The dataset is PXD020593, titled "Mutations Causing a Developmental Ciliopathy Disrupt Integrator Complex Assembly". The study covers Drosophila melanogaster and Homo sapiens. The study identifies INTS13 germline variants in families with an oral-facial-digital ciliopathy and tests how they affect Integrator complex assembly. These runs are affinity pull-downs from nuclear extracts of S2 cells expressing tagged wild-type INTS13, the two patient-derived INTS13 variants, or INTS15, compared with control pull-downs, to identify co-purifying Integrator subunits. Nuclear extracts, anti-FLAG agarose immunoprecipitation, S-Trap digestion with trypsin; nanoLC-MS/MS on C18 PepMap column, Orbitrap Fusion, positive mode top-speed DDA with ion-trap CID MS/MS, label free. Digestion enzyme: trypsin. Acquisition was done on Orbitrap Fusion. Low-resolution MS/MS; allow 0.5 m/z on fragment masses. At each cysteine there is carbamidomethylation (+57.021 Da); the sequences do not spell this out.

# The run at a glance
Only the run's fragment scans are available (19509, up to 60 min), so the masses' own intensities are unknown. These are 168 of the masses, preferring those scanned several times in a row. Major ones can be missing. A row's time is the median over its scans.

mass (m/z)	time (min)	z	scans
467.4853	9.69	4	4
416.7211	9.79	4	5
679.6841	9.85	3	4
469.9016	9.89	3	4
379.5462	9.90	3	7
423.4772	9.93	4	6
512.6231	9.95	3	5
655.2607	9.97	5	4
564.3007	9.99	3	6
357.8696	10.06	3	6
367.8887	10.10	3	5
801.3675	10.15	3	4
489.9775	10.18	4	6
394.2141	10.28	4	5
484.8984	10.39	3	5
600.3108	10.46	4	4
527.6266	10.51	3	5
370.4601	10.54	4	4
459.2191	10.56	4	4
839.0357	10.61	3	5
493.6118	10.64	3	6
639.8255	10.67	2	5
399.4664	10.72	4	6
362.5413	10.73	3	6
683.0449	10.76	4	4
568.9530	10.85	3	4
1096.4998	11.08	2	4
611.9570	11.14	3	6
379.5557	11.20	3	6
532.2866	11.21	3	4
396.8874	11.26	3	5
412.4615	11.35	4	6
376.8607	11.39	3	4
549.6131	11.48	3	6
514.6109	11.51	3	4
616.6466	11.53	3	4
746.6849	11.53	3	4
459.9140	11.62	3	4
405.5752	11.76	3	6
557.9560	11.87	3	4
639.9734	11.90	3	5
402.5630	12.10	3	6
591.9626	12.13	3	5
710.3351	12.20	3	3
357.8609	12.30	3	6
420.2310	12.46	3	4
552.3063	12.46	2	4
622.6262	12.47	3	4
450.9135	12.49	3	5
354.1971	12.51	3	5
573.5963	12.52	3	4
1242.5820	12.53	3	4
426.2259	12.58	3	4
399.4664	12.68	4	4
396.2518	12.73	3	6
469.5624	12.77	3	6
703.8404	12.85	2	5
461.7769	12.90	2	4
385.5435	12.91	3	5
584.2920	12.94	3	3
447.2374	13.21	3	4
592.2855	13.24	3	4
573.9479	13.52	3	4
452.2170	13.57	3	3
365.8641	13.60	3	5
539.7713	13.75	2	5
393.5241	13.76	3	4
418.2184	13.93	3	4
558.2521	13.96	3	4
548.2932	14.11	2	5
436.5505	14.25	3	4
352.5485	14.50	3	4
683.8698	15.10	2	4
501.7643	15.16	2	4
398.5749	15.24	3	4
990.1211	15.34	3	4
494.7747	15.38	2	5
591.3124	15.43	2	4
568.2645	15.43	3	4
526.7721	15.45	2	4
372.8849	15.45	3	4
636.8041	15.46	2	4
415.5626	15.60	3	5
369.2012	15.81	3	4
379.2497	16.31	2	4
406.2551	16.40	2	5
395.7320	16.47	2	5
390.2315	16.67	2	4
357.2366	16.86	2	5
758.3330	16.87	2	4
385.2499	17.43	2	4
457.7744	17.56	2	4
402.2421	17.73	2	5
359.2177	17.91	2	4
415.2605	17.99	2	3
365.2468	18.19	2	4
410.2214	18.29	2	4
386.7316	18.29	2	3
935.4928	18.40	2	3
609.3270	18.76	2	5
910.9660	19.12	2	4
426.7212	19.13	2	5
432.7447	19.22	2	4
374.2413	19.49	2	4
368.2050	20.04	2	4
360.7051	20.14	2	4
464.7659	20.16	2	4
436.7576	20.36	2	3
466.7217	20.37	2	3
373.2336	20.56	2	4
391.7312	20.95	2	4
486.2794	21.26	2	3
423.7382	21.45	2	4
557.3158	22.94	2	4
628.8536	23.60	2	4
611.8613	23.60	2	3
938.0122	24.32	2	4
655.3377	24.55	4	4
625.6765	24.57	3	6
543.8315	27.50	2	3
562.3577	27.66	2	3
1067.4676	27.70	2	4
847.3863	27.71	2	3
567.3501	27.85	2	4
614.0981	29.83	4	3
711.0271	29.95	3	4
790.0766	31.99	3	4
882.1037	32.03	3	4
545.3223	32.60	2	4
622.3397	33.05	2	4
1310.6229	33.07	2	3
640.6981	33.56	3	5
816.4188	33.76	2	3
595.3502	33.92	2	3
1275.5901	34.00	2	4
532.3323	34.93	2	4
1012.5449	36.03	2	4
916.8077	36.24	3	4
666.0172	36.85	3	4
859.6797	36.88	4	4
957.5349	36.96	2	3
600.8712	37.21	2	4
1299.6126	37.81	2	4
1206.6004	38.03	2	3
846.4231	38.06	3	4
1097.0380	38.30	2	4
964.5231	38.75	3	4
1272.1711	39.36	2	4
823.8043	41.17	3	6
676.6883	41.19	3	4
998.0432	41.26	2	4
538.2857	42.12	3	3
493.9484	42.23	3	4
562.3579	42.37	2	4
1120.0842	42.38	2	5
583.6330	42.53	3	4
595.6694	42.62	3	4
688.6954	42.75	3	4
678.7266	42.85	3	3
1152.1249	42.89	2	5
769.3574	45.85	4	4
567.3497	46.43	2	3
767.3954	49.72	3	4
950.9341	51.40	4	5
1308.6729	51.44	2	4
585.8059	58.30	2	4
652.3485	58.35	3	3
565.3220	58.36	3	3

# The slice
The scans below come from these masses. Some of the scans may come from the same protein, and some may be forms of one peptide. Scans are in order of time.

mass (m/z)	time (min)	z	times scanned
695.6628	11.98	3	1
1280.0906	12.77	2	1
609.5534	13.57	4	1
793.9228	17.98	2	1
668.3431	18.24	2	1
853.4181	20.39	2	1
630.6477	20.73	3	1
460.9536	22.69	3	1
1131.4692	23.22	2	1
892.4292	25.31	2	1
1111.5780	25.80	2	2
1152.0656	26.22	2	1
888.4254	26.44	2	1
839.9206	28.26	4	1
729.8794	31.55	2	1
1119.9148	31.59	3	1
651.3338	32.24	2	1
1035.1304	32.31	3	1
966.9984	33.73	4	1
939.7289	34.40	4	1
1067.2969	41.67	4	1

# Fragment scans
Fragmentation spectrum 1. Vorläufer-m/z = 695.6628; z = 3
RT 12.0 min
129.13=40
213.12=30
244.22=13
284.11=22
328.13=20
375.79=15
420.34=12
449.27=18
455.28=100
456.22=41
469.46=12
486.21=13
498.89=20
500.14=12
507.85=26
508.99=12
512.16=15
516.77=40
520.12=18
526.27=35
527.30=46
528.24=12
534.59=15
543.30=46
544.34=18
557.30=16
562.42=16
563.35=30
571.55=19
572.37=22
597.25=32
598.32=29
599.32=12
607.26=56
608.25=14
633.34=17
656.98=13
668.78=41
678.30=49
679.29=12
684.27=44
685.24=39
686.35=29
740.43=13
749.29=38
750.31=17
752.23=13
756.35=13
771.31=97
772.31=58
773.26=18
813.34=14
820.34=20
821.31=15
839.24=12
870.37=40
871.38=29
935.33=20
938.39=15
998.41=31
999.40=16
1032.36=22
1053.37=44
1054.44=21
Explained peaks: 449.27: y5, 520.12: y6 +A, 607.26: y7 +S, 678.30: y8 +A, 749.29: y9 +A, 820.34: y10 +A, 935.33: y11 +D, 1032.36: y12 +P, 516.77: y12^2, 752.23: b6, 839.24: b7 +S, 420.34: b7^2, 938.39: b8 +V, 1053.37: b9 +D, 527.30: b9^2, 633.34: b11^2 +PD, 668.78: b12^2 +A, 129.13: y1-H2O, 507.85: y12-H2O^2, 608.25: y7 iso1, 679.29: y8 iso1, 750.31: y9 iso1, 1054.44: b9 iso1
Ranked matches:
1) KLHEEDSVDPDAAASAGSASK (secure, 99%)

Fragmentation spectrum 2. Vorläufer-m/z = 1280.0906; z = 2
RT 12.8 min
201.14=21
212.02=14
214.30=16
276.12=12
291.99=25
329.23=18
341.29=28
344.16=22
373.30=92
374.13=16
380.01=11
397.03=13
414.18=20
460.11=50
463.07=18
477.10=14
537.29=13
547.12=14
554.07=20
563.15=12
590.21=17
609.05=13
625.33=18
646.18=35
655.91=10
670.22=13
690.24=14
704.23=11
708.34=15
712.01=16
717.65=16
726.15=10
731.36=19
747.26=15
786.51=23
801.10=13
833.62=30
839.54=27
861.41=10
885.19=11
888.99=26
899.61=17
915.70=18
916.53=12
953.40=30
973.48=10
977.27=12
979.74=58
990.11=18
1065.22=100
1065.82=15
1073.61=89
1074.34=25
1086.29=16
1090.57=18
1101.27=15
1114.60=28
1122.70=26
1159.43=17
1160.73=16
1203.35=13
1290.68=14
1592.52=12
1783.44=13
Explained peaks: 276.12: y2 +TR, 373.30: y3 +P, 460.11: y4 +S, 646.18: y6 +SV, 747.26: y7 +T, 861.41: y8 +N, 1203.35: y11 +NNN, 1290.68: y12 +S, 1592.52: y15 +TSN, 1073.61: y20^2, 201.14: b2 +TV, 414.18: b4 +VN, 625.33: b6 +PN, 397.03: b4-NH3, 374.13: y3 iso1
Ranked matches:
1) TVVNPNNNNTSNSNNNNTSVSPTR (secure, 99%)

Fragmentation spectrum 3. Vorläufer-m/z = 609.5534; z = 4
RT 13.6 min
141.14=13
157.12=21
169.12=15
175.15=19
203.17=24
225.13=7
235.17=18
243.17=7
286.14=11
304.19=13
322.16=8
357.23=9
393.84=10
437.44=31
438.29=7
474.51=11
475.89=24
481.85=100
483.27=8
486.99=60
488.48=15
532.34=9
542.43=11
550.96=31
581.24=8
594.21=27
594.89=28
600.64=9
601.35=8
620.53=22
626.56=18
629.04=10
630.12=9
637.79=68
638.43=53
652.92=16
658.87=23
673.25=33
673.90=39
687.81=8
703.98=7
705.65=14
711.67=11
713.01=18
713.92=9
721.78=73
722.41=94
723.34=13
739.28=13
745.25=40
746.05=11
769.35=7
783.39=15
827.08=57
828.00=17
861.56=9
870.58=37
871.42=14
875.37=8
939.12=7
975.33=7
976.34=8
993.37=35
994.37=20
Explained peaks: 175.15: y1 +R, 393.84: y7^2, 437.44: y8^2 +S, 486.99: y9^2 +V, 550.96: y10^2 +Q, 637.79: y12^2 +SS, 673.25: y13^2 +A, 721.78: y14^2 +P, 481.85: y14^3, 827.08: y16^2 +PL, 870.58: y17^2 +S, 939.12: y18^2 +H, 626.56: y18^3, 658.87: y19^3 +P, 687.81: y20^3 +S, 711.67: y21^3 +A, 745.25: y22^3 +T, 203.17: b2 +SD, 304.19: b3 +T, 783.39: b8, 993.37: b10 +PL, 581.24: b12^2 +PA, 157.12: y1-H2O, 286.14: b3-H2O, 357.23: b4-H2O, 975.33: b10-H2O, 994.37: b10 iso1
Ranked matches:
1) SDTASPHSPLPASSQVSPSSRPSR (secure, 99%)

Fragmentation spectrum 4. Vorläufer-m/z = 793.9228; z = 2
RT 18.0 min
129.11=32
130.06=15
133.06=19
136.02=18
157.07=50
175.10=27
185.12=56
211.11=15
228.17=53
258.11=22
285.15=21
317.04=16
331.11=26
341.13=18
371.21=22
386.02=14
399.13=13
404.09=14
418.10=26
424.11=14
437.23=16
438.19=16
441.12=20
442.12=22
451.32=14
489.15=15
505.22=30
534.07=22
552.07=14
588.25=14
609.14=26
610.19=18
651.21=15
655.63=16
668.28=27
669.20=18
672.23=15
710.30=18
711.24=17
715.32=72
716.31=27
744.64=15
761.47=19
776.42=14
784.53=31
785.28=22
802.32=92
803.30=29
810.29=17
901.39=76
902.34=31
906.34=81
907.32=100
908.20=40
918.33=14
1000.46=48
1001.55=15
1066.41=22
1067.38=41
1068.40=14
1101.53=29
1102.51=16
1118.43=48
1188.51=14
Explained peaks: 404.09: y3 +EQK, 505.22: y4 +T, 715.32: y6 +PL, 802.32: y7 +S, 901.39: y8 +V, 451.32: y8^2, 1000.46: y9 +V, 1101.53: y10 +T, 1188.51: y11 +S, 228.17: b2 +IN, 285.15: b3 +G, 399.13: b4 +N, 129.11: y1-H2O, 258.11: y2-NH3, 211.11: b2-NH3, 668.28: b7-H2O, 371.21: a4, 784.53: p-H2O^2, 716.31: y6 iso1, 803.30: y7 iso1, 902.34: y8 iso1, 1001.55: y9 iso1, 1102.51: y10 iso1
Ranked matches:
1) INGNSTVVSPLTEQK (secure, 99%)

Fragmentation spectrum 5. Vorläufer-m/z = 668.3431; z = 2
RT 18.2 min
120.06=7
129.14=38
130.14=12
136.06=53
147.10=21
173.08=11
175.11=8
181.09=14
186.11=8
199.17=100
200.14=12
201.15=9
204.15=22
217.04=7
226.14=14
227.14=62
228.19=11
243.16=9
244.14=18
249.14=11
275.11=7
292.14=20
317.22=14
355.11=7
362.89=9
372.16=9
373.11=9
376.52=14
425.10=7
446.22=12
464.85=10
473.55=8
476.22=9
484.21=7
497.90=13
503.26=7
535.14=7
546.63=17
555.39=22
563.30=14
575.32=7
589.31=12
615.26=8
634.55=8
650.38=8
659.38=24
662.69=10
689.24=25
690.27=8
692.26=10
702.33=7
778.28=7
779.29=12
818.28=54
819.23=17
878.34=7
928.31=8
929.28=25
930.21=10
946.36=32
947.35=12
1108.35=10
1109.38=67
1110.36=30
Explained peaks: 147.10: y1 +K, 204.15: y2 +G, 317.22: y3 +L, 446.22: y4 +E, 575.32: y5 +E, 689.24: y6 +N, 818.28: y7 +E, 946.36: y8 +Q, 1109.38: y9 +Y, 555.39: y9^2, 227.14: b2 +LL, 129.14: y1-H2O, 186.11: y2-H2O, 928.31: y8-H2O, 929.28: y8-NH3, 372.16: b3-H2O, 199.17: a2, 659.38: p-H2O^2, 136.06: imm Y, 690.27: y6 iso1, 819.23: y7 iso1, 930.21: y8-NH3 iso1, 947.35: y8 iso1, 1110.36: y9 iso1
Ranked matches:
1) LLYQENEELGK (secure, 99%)

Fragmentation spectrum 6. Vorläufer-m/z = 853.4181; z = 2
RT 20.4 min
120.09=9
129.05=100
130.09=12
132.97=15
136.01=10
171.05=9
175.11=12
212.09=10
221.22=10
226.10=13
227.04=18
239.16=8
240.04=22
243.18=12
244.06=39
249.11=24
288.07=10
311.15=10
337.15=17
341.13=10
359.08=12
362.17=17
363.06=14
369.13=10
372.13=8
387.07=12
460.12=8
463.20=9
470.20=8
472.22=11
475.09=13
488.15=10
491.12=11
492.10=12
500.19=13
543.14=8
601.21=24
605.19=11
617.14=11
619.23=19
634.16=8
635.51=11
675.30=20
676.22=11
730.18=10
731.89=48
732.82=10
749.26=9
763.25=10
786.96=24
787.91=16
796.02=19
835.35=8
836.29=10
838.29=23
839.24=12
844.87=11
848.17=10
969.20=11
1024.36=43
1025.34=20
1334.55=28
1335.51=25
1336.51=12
Explained peaks: 175.11: y1 +R, 475.09: y4 +NGE, 675.30: y6 +SL, 838.29: y7 +Y, 1024.36: y8 +W, 619.23: y10^2 +NV, 1334.55: y11 +P, 731.89: y12^2 +K, 796.02: y13^2 +Q, 244.06: b2 +DQ, 372.13: b3 +K, 227.04: b2-NH3, 136.01: imm Y, 676.22: y6 iso1, 839.24: y7 iso1, 1025.34: y8 iso1, 1335.51: y11 iso1
Ranked matches:
1) DQKPNVWYSLNGER (secure, 99%)

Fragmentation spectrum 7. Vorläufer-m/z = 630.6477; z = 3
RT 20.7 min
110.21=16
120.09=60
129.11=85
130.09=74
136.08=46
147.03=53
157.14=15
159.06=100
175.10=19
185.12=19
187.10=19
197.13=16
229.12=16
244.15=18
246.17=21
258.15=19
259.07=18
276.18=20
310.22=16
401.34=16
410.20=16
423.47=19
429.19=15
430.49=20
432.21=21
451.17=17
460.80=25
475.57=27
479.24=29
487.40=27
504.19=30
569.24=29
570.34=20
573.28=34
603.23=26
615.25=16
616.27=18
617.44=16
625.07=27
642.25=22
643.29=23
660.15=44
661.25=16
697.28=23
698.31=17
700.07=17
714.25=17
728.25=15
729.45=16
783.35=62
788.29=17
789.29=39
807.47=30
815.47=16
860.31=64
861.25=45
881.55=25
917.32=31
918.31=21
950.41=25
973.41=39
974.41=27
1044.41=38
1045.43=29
Explained peaks: 147.03: y1 +K, 246.17: y2 +V, 432.21: y3 +W, 569.24: y4 +H, 697.28: y5 +Q, 860.31: y6 +Y, 973.41: y7 +L, 1044.41: y8 +A, 616.27: y9^2 +W, 788.29: y13^2, 881.55: y15^2 +DA, 244.15: b2 +KD, 573.28: b6, 660.15: b7 +S, 423.47: b8^2 +W, 917.32: b9 +A, 129.11: y1-H2O, 642.25: b7-H2O, 136.08: imm Y, 159.06: imm W, 861.25: y6 iso1, 918.31: b9 iso1, 974.41: y7 iso1, 1045.43: y8 iso1
Ranked matches:
1) KDASGNSWALYQHWVK (secure, 99%)

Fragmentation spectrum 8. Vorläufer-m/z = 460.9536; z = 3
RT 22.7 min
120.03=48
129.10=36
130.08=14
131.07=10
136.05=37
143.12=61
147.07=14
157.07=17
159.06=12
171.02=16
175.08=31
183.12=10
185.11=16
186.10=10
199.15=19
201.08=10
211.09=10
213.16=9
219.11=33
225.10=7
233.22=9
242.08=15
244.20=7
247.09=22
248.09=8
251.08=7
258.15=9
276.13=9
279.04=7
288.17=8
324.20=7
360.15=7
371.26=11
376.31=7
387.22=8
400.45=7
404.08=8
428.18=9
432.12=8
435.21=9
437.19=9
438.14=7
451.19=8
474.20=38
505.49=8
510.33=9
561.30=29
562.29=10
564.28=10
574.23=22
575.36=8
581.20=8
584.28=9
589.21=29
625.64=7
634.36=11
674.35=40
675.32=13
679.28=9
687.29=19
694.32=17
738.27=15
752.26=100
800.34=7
Explained peaks: 147.07: y1 +K, 276.13: y2 +E, 404.08: y3 +K, 574.23: y5 +LG, 687.29: y6 +L, 800.34: y7 +L, 634.36: y11^2, 242.08: b2 +LQ, 371.26: b3 +E, 581.20: b5 +PL, 694.32: b6 +L, 129.10: y1-H2O, 387.22: y3-NH3, 225.10: b2-NH3, 451.19: b4-NH3, 575.36: y5 iso1
Ranked matches:
1) LQEPLLLLGKEK (secure, 99%)

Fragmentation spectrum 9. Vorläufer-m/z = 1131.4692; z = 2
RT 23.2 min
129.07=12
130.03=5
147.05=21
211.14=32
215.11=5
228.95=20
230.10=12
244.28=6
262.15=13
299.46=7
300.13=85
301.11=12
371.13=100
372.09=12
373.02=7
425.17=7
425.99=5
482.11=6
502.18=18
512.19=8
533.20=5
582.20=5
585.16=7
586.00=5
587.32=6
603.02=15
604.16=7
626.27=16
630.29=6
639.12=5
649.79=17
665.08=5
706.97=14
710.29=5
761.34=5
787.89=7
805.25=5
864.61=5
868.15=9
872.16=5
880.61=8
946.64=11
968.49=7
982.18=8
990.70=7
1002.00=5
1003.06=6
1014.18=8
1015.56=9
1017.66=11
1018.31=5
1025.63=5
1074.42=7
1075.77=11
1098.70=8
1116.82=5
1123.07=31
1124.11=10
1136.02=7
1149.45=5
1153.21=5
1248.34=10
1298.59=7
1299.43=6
Explained peaks: 147.05: y1 +K, 262.15: y2 +D, 425.17: y3 +Y, 512.19: y4 +S, 626.27: y5 +N, 1298.59: y10, 649.79: y10^2, 946.64: y15^2, 1017.66: y17^2 +AA, 228.95: b2 +(ac)-SV, 300.13: b3 +A, 371.13: b4 +A, 502.18: b5 +M, 1248.34: b11, 129.07: y1-H2O, 211.14: b2-H2O, 585.16: b6-H2O, 1074.42: b10-H2O, 372.09: b4 iso1, 1299.43: y10 iso1
Ranked matches:
1) (ac)-SVAAMTMDDQRPCMNSYDK (secure, 99%)

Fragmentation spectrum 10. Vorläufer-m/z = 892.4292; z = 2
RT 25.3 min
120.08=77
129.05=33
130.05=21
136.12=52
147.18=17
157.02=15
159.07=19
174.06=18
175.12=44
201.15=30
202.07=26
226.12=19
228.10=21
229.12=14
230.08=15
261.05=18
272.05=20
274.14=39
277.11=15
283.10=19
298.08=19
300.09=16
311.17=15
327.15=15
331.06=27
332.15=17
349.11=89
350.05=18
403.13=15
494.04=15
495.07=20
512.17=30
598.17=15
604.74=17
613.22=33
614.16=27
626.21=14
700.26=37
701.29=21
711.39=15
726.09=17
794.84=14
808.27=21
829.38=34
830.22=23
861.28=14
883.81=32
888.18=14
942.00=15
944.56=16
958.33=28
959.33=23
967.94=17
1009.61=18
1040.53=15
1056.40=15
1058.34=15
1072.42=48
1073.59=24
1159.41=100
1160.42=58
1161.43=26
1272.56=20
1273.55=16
Explained peaks: 175.12: y1 +R, 274.14: y2 +V, 403.13: y3 +E, 613.22: y5 +PL, 700.26: y6 +S, 829.38: y7 +E, 958.33: y8 +E, 1072.42: y9 +N, 1159.41: y10 +S, 1272.56: y11 +L, 349.11: b3 +NSF, 512.17: b4 +Y, 157.02: y1-H2O, 331.06: b3-H2O, 494.04: b4-H2O, 495.07: b4-NH3, 808.27: b7-H2O, 174.06: a2, 120.08: imm F, 136.12: imm Y, 350.05: b3 iso1, 701.29: y6 iso1, 830.22: y7 iso1, 1073.59: y9 iso1, 1160.42: y10 iso1, 1273.55: y11 iso1
Ranked matches:
1) NSFYLSNEESPLEVR (secure, 99%)

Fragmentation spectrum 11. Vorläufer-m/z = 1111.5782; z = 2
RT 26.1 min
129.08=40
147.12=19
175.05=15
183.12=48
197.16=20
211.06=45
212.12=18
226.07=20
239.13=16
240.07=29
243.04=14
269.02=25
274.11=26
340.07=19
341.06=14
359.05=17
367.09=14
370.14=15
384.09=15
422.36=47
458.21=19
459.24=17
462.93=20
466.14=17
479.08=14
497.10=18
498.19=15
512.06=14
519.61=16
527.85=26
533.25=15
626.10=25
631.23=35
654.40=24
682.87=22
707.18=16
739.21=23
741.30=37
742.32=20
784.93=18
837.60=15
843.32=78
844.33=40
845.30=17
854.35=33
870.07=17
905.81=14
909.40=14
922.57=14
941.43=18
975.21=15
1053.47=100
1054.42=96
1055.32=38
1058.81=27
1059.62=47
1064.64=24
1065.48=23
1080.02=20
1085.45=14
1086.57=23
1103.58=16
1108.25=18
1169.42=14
Explained peaks: 147.12: y1 +K, 359.05: y3 +LV, 458.21: y4 +V, 654.40: y6 +PV, 741.30: y7 +S, 941.43: y9 +TV, 527.85: y10^2 +I, 269.02: b2 +HM, 384.09: b3 +D, 626.10: b6 +GGQ, 739.21: b7 +I, 854.35: b8 +D, 784.93: b15^2, 129.08: y1-H2O, 742.32: y7 iso1
Ranked matches:
1) HMDGGQIDGQEITVSPVVLVK (secure, 99%)

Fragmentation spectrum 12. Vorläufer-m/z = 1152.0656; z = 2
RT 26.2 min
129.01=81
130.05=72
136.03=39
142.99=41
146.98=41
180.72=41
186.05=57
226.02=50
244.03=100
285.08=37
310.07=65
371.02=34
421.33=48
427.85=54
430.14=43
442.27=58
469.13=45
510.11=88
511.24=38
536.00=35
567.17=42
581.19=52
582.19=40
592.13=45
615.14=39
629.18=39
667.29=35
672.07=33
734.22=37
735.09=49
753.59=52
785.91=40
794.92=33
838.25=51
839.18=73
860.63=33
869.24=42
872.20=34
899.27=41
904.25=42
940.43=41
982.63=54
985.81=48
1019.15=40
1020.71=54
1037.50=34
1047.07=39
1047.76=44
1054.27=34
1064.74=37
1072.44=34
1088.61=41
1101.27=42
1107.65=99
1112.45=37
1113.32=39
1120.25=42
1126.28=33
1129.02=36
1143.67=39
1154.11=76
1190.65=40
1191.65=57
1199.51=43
Explained peaks: 146.98: y1 +K, 310.07: y2 +Y, 510.11: y4 +AE, 838.25: y7 +SQI, 129.01: y1-H2O, 136.03: imm Y, 511.24: y4 iso1
Ranked matches:
1) LANKEQEFQDYVSQIAEYK (probable, 90%)

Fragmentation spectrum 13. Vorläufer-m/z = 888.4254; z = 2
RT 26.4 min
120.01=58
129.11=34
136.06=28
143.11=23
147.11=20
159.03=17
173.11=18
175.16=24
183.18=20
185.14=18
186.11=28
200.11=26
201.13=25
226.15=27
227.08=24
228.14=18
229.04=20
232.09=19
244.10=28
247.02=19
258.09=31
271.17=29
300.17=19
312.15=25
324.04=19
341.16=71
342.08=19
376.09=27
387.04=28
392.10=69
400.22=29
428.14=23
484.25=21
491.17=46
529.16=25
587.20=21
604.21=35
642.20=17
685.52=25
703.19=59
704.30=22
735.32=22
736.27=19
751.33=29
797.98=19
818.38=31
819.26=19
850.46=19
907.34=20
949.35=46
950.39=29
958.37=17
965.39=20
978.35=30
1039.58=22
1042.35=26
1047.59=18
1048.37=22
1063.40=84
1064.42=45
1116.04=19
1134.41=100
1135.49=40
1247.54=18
Explained peaks: 175.16: y1 +R, 232.09: y2 +G, 392.10: y3 +C, 491.17: y4 +V, 604.21: y5 +L, 703.19: y6 +V, 818.38: y7 +D, 949.35: y8 +M, 1063.40: y9 +N, 1134.41: y10 +A, 1247.54: y11 +L, 143.11: b2 +AA, 271.17: b3 +Q, 400.22: b4 +E, 529.16: b5 +E, 642.20: b6 +L, 958.37: b9 +ANM, 587.20: y5-NH3, 704.30: y6 iso1, 819.26: y7 iso1, 950.39: y8 iso1, 1064.42: y9 iso1, 1135.49: y10 iso1
Ranked matches:
1) AAQEELANMDVLVCGR (secure, 99%)

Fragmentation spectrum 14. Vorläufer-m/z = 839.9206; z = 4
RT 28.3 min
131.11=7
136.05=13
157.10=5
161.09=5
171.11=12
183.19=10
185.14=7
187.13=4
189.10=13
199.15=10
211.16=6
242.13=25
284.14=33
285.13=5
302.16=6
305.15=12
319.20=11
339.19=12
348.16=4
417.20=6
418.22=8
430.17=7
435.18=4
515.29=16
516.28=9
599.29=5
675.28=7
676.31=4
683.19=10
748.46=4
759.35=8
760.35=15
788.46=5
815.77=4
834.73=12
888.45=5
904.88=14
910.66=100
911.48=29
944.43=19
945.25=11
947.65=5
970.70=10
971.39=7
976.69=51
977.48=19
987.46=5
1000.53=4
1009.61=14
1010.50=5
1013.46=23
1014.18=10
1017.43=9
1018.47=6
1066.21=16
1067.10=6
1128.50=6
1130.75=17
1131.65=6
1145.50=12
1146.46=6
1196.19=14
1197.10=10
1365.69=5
Explained peaks: 305.15: y3 +TGK, 418.22: y4 +I, 515.29: y5 +P, 675.28: y6 +C, 788.46: y7 +L, 987.46: y9 +AQ, 759.35: y13^2, 815.77: y14^2 +I, 1009.61: y17^2 +EEE, 1066.21: y18^2 +L, 1130.75: y19^2 +E, 1196.19: y20^2 +M, 910.66: y23^3 +PLQ, 944.43: y24^3 +T, 976.69: y25^3 +P, 189.10: b2 +ST, 302.16: b3 +I, 430.17: b4 +Q, 187.13: y2-NH3, 1000.53: y17-H2O^2, 171.11: b2-H2O, 284.14: b3-H2O, 161.09: a2
Ranked matches:
1) STIQPTPLQMELEEEIHQHQAQLCPITGK (secure, 99%)

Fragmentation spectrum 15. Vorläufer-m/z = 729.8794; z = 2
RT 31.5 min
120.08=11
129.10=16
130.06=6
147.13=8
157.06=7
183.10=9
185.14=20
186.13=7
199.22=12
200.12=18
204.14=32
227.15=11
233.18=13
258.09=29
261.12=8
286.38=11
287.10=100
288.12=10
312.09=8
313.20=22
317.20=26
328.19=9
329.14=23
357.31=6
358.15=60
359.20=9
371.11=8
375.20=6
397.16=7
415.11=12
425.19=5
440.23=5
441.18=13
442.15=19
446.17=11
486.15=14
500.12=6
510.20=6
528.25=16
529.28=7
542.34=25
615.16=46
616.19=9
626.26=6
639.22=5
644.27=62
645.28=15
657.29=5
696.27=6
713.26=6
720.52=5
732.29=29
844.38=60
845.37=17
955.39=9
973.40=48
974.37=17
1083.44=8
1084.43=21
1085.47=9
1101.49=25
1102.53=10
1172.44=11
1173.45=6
Explained peaks: 147.13: y1 +K, 204.14: y2 +G, 317.20: y3 +I, 446.17: y4 +E, 644.27: y6 +PT, 844.38: y8 +IS, 973.40: y9 +E, 1101.49: y10 +Q, 1172.44: y11 +A, 287.10: b2 +(ac)-ML, 358.15: b3 +A, 486.15: b4 +Q, 615.16: b5 +E, 129.10: y1-H2O, 626.26: y6-H2O, 713.26: y7-H2O, 357.31: y7-H2O^2, 955.39: y9-H2O, 1083.44: y10-H2O, 1084.43: y10-NH3, 542.34: y10-H2O^2, 359.20: b3 iso1, 616.19: b5 iso1, 645.28: y6 iso1, 845.37: y8 iso1, 974.37: y9 iso1, 1085.47: y10-NH3 iso1, 1102.53: y10 iso1, 1173.45: y11 iso1
Ranked matches:
1) (ac)-MLAQEISPTEIGK (secure, 99%)

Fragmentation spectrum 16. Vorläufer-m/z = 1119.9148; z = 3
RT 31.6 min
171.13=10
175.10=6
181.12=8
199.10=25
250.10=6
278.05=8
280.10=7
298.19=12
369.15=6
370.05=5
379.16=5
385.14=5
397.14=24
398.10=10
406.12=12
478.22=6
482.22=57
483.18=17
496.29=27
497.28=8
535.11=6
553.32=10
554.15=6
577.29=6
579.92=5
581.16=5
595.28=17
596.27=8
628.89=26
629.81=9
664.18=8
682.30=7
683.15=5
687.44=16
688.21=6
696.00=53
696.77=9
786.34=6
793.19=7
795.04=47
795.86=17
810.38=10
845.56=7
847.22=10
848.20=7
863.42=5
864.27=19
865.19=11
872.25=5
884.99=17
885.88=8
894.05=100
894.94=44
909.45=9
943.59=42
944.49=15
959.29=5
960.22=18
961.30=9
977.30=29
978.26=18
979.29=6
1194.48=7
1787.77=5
Explained peaks: 175.10: y1 +R, 385.14: y3 +PI, 482.22: y4 +P, 553.32: y5 +A, 682.30: y6 +E, 810.38: y7 +Q, 909.45: y8 +V, 1194.48: y11 +GNN, 696.00: y13^2 +PV, 795.04: y15^2 +PT, 845.56: y16^2 +T, 894.05: y17^2 +P, 943.59: y18^2 +V, 278.05: b2 +NY, 406.12: b3 +Q, 535.11: b4 +E, 664.18: b5 +E, 793.19: b6 +E, 864.27: b7 +A, 977.30: b8 +L, 687.44: b12^2, 884.99: y17-H2O^2, 847.22: b7-NH3, 959.29: b8-H2O, 250.10: a2, 483.18: y4 iso1, 848.20: b7-NH3 iso1, 865.19: b7 iso1, 978.26: b8 iso1
Ranked matches:
1) NYQEEEALPTVVVVPTPTPVGNNVQEAPPIR (secure, 99%)

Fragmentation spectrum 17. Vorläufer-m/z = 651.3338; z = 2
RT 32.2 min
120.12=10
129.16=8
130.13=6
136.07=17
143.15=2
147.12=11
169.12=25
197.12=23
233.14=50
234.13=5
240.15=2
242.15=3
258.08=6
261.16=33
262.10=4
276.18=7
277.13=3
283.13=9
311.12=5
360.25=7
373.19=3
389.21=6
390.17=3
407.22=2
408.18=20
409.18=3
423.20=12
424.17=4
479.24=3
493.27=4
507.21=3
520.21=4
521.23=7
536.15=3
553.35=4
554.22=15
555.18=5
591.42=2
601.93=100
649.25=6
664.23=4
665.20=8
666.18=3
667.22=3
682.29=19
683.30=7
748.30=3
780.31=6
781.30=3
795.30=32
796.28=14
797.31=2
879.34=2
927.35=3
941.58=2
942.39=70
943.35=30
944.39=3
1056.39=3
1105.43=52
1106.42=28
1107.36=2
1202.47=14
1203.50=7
Explained peaks: 147.12: y1 +K, 276.18: y2 +E, 423.20: y3 +F, 554.22: y4 +M, 682.29: y5 +Q, 795.30: y6 +L, 942.39: y7 +F, 1105.43: y8 +Y, 553.35: y8^2, 1202.47: y9 +P, 601.93: y9^2, 197.12: b2 +VP, 360.25: b3 +Y, 507.21: b4 +F, 748.30: b6 +LQ, 879.34: b7 +M, 129.16: y1-H2O, 258.08: y2-H2O, 536.15: y4-H2O, 664.23: y5-H2O, 665.20: y5-NH3, 169.12: a2, 479.24: a4, 120.12: imm F, 136.07: imm Y, 424.17: y3 iso1, 555.18: y4 iso1, 666.18: y5-NH3 iso1, 683.30: y5 iso1, 796.28: y6 iso1, 943.35: y7 iso1, 1106.42: y8 iso1, 1203.50: y9 iso1
Ranked matches:
1) VPYFLQMFEK (secure, 99%)

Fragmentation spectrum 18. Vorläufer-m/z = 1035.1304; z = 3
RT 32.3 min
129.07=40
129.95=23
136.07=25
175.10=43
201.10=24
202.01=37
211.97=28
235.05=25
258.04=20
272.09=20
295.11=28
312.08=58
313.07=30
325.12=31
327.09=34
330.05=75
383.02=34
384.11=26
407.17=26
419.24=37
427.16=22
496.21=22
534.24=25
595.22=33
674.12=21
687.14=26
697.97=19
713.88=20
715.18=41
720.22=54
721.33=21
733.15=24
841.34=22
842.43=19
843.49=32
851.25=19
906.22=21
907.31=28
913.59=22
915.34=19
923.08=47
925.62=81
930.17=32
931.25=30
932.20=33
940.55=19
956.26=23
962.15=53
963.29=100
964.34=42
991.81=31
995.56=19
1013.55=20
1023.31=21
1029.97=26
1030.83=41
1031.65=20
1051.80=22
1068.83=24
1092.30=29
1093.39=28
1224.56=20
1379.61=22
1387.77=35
Explained peaks: 175.10: y1 +R, 419.24: y3 +ML, 534.24: y4 +D, 720.22: y5 +W, 906.22: y6 +W, 963.29: y7 +G, 1092.30: y8 +E, 923.08: y15^2, 1030.83: y17^2 +SK, 1224.56: y21^2, 1387.77: y24^2 +PND, 925.62: y24^3, 202.01: b2 +NS, 330.05: b3 +Q, 427.16: b4 +P, 312.08: b3-H2O, 721.33: y5 iso1, 964.34: y7 iso1
Ranked matches:
1) NSQPNDGSEDSKPVQAEDLEGWWDMLR (secure, 99%)

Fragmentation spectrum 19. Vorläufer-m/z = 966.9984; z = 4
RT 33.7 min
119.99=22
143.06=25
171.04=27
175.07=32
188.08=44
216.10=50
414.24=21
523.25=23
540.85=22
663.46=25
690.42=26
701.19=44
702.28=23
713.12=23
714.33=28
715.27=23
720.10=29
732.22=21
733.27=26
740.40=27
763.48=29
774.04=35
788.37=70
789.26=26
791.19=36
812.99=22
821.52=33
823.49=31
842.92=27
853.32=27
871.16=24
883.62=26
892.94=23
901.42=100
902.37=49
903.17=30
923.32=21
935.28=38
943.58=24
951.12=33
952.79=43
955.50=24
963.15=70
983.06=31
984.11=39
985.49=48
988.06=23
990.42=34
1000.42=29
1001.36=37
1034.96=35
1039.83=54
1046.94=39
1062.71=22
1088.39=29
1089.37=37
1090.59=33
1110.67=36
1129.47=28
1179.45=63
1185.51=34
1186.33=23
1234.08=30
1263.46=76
Explained peaks: 175.07: y1 +R, 701.19: y6, 788.37: y7 +S, 901.42: y8 +I, 1000.42: y9 +V, 1185.51: y11 +GQ, 1179.45: y21^2, 1263.46: y23^2 +PA, 952.79: y26^3 +TTQ, 990.42: y27^3 +I, 1088.39: y29^3 +FF, 216.10: b2 +NT, 732.22: b7-H2O, 733.27: b7-NH3, 188.08: a2, 119.99: imm F, 702.28: y6 iso1, 789.26: y7 iso1, 902.37: y8 iso1, 1186.33: y11 iso1
Ranked matches:
1) NTN(deam)GSQFFITTQPAPHLDNIHVVFGQVISGQELVR (uncertain, 50%)
2) NTNGSQFFITTQPAPHLDN(deam)IHVVFGQVISGQELVR (outside chance, 20%)
3) NTNGSQFFITTQPAPHLDNIHVVFGQ(deam)VISGQELVR (outside chance, 5%)

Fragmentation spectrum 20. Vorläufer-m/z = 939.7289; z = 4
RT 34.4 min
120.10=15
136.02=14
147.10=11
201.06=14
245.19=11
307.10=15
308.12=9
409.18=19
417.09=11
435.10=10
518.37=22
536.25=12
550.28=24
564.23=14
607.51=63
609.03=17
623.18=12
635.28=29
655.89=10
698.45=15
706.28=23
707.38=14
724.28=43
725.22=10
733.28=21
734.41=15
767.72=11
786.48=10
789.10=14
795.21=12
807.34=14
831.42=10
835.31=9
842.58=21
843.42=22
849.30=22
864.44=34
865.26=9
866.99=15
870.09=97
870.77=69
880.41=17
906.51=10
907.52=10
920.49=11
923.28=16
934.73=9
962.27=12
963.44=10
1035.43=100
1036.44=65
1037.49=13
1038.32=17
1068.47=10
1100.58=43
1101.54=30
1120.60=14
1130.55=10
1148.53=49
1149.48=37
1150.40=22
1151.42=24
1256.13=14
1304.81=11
Explained peaks: 147.10: y1 +K, 307.10: y2 +C, 435.10: y3 +Q, 623.18: y5 +ST, 724.28: y6 +T, 795.21: y7 +A, 923.28: y8 +Q, 1038.32: y9 +D, 1151.42: y10 +I, 698.45: y12^2 +PF, 880.41: y15^2 +IHN, 1100.58: y19^2, 767.72: y20^3 +T, 1256.13: y22^2 +PL, 1304.81: y23^2 +P, 870.09: y23^3, 201.06: b2 +AE, 564.23: b5 +LLH, 635.28: b6 +A, 706.28: b7 +A, 807.34: b8 +T, 920.49: b9 +L, 1035.43: b10 +D, 518.37: b10^2, 1148.53: b11 +I, 417.09: y3-H2O, 409.18: b4-H2O, 1130.55: b11-H2O, 536.25: y4 or a5, 120.10: imm F, 707.38: b7 iso1, 725.22: y6 iso1, 1036.44: b10 iso1, 1149.48: b11 iso1
Ranked matches:
1) AELLHAATLDIPPLTPLDDIHNPFIDQATSTQCK (secure, 99%)

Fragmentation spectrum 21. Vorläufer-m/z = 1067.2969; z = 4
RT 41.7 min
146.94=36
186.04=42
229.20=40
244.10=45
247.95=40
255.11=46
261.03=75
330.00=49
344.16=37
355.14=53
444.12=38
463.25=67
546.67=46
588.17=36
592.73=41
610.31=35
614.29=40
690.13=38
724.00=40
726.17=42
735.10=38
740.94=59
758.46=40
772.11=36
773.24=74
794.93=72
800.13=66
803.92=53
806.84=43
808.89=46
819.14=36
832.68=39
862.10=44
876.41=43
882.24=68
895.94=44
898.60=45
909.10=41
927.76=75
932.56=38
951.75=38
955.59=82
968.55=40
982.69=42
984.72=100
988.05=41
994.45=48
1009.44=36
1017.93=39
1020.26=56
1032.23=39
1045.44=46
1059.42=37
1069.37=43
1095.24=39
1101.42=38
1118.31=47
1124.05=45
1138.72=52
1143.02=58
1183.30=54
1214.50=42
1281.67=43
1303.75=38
Explained peaks: none
Ranked matches: no peptide assigned

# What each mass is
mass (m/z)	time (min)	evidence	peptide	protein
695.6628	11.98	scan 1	KLHEEDSVDPDAAASAGSASK	Moca-cyp
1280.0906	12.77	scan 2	TVVNPNNNNTSNSNNNNTSVSPTR	Chro
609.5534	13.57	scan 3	SDTASPHSPLPASSQVSPSSRPSR	Chro
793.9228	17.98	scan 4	INGNSTVVSPLTEQK	Chro
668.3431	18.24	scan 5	LLYQENEELGK	fl(2)d
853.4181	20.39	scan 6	DQKPNVWYSLNGER	eIF3i
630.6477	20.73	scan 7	KDASGNSWALYQHWVK	Chro
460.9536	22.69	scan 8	LQEPLLLLGKEK	RpS16
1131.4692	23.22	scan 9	(ac)-SVAAMTMDDQRPCMNSYDK	fl(2)d
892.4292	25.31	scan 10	NSFYLSNEESPLEVR	mars
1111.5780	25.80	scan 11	HMDGGQIDGQEITVSPVVLVK	RnpS1
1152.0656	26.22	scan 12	LANKEQEFQDYVSQIAEYK	fl(2)d
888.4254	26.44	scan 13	AAQEELANMDVLVCGR	Chro
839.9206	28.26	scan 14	STIQPTPLQMELEEEIHQHQAQLCPITGK	Chro
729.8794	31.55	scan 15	(ac)-MLAQEISPTEIGK	Chro
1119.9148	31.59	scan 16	NYQEEEALPTVVVVPTPTPVGNNVQEAPPIR	fl(2)d
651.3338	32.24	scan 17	VPYFLQMFEK	Chro
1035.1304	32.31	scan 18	NSQPNDGSEDSKPVQAEDLEGWWDMLR	mars
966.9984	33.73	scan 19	NTN(deam)GSQFFITTQPAPHLDNIHVVFGQVISGQELVR (uncertain)	Moca-cyp, if the peptide is right
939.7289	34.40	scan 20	AELLHAATLDIPPLTPLDDIHNPFIDQATSTQCK	mars
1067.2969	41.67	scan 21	unknown	-

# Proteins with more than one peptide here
- Scans 2, 3, 4, 7, 13, 14, 15 and 17: 8 peptides of SD06626p (Chro, Q8T9D1, Drosophila melanogaster). These scans cover residues 1-13, 20-35, 86-101, 138-161, 263-272, 300-323, 431-445 and 681-709 of its 926 residues.
- Scans 5, 9, 12 and 16: 4 peptides of Pre-mRNA-splicing regulator female-lethal(2)D (fl(2)d, Q9Y091, Drosophila melanogaster). These scans cover residues 2-20, 143-161, 226-236 and 390-420 of its 536 residues.
- Scans 10, 18 and 20: 3 peptides of Guanylate kinase-associated protein mars (mars, Q7K3L1, Drosophila melanogaster). These scans cover residues 392-425, 553-567 and 647-673 of its 921 residues.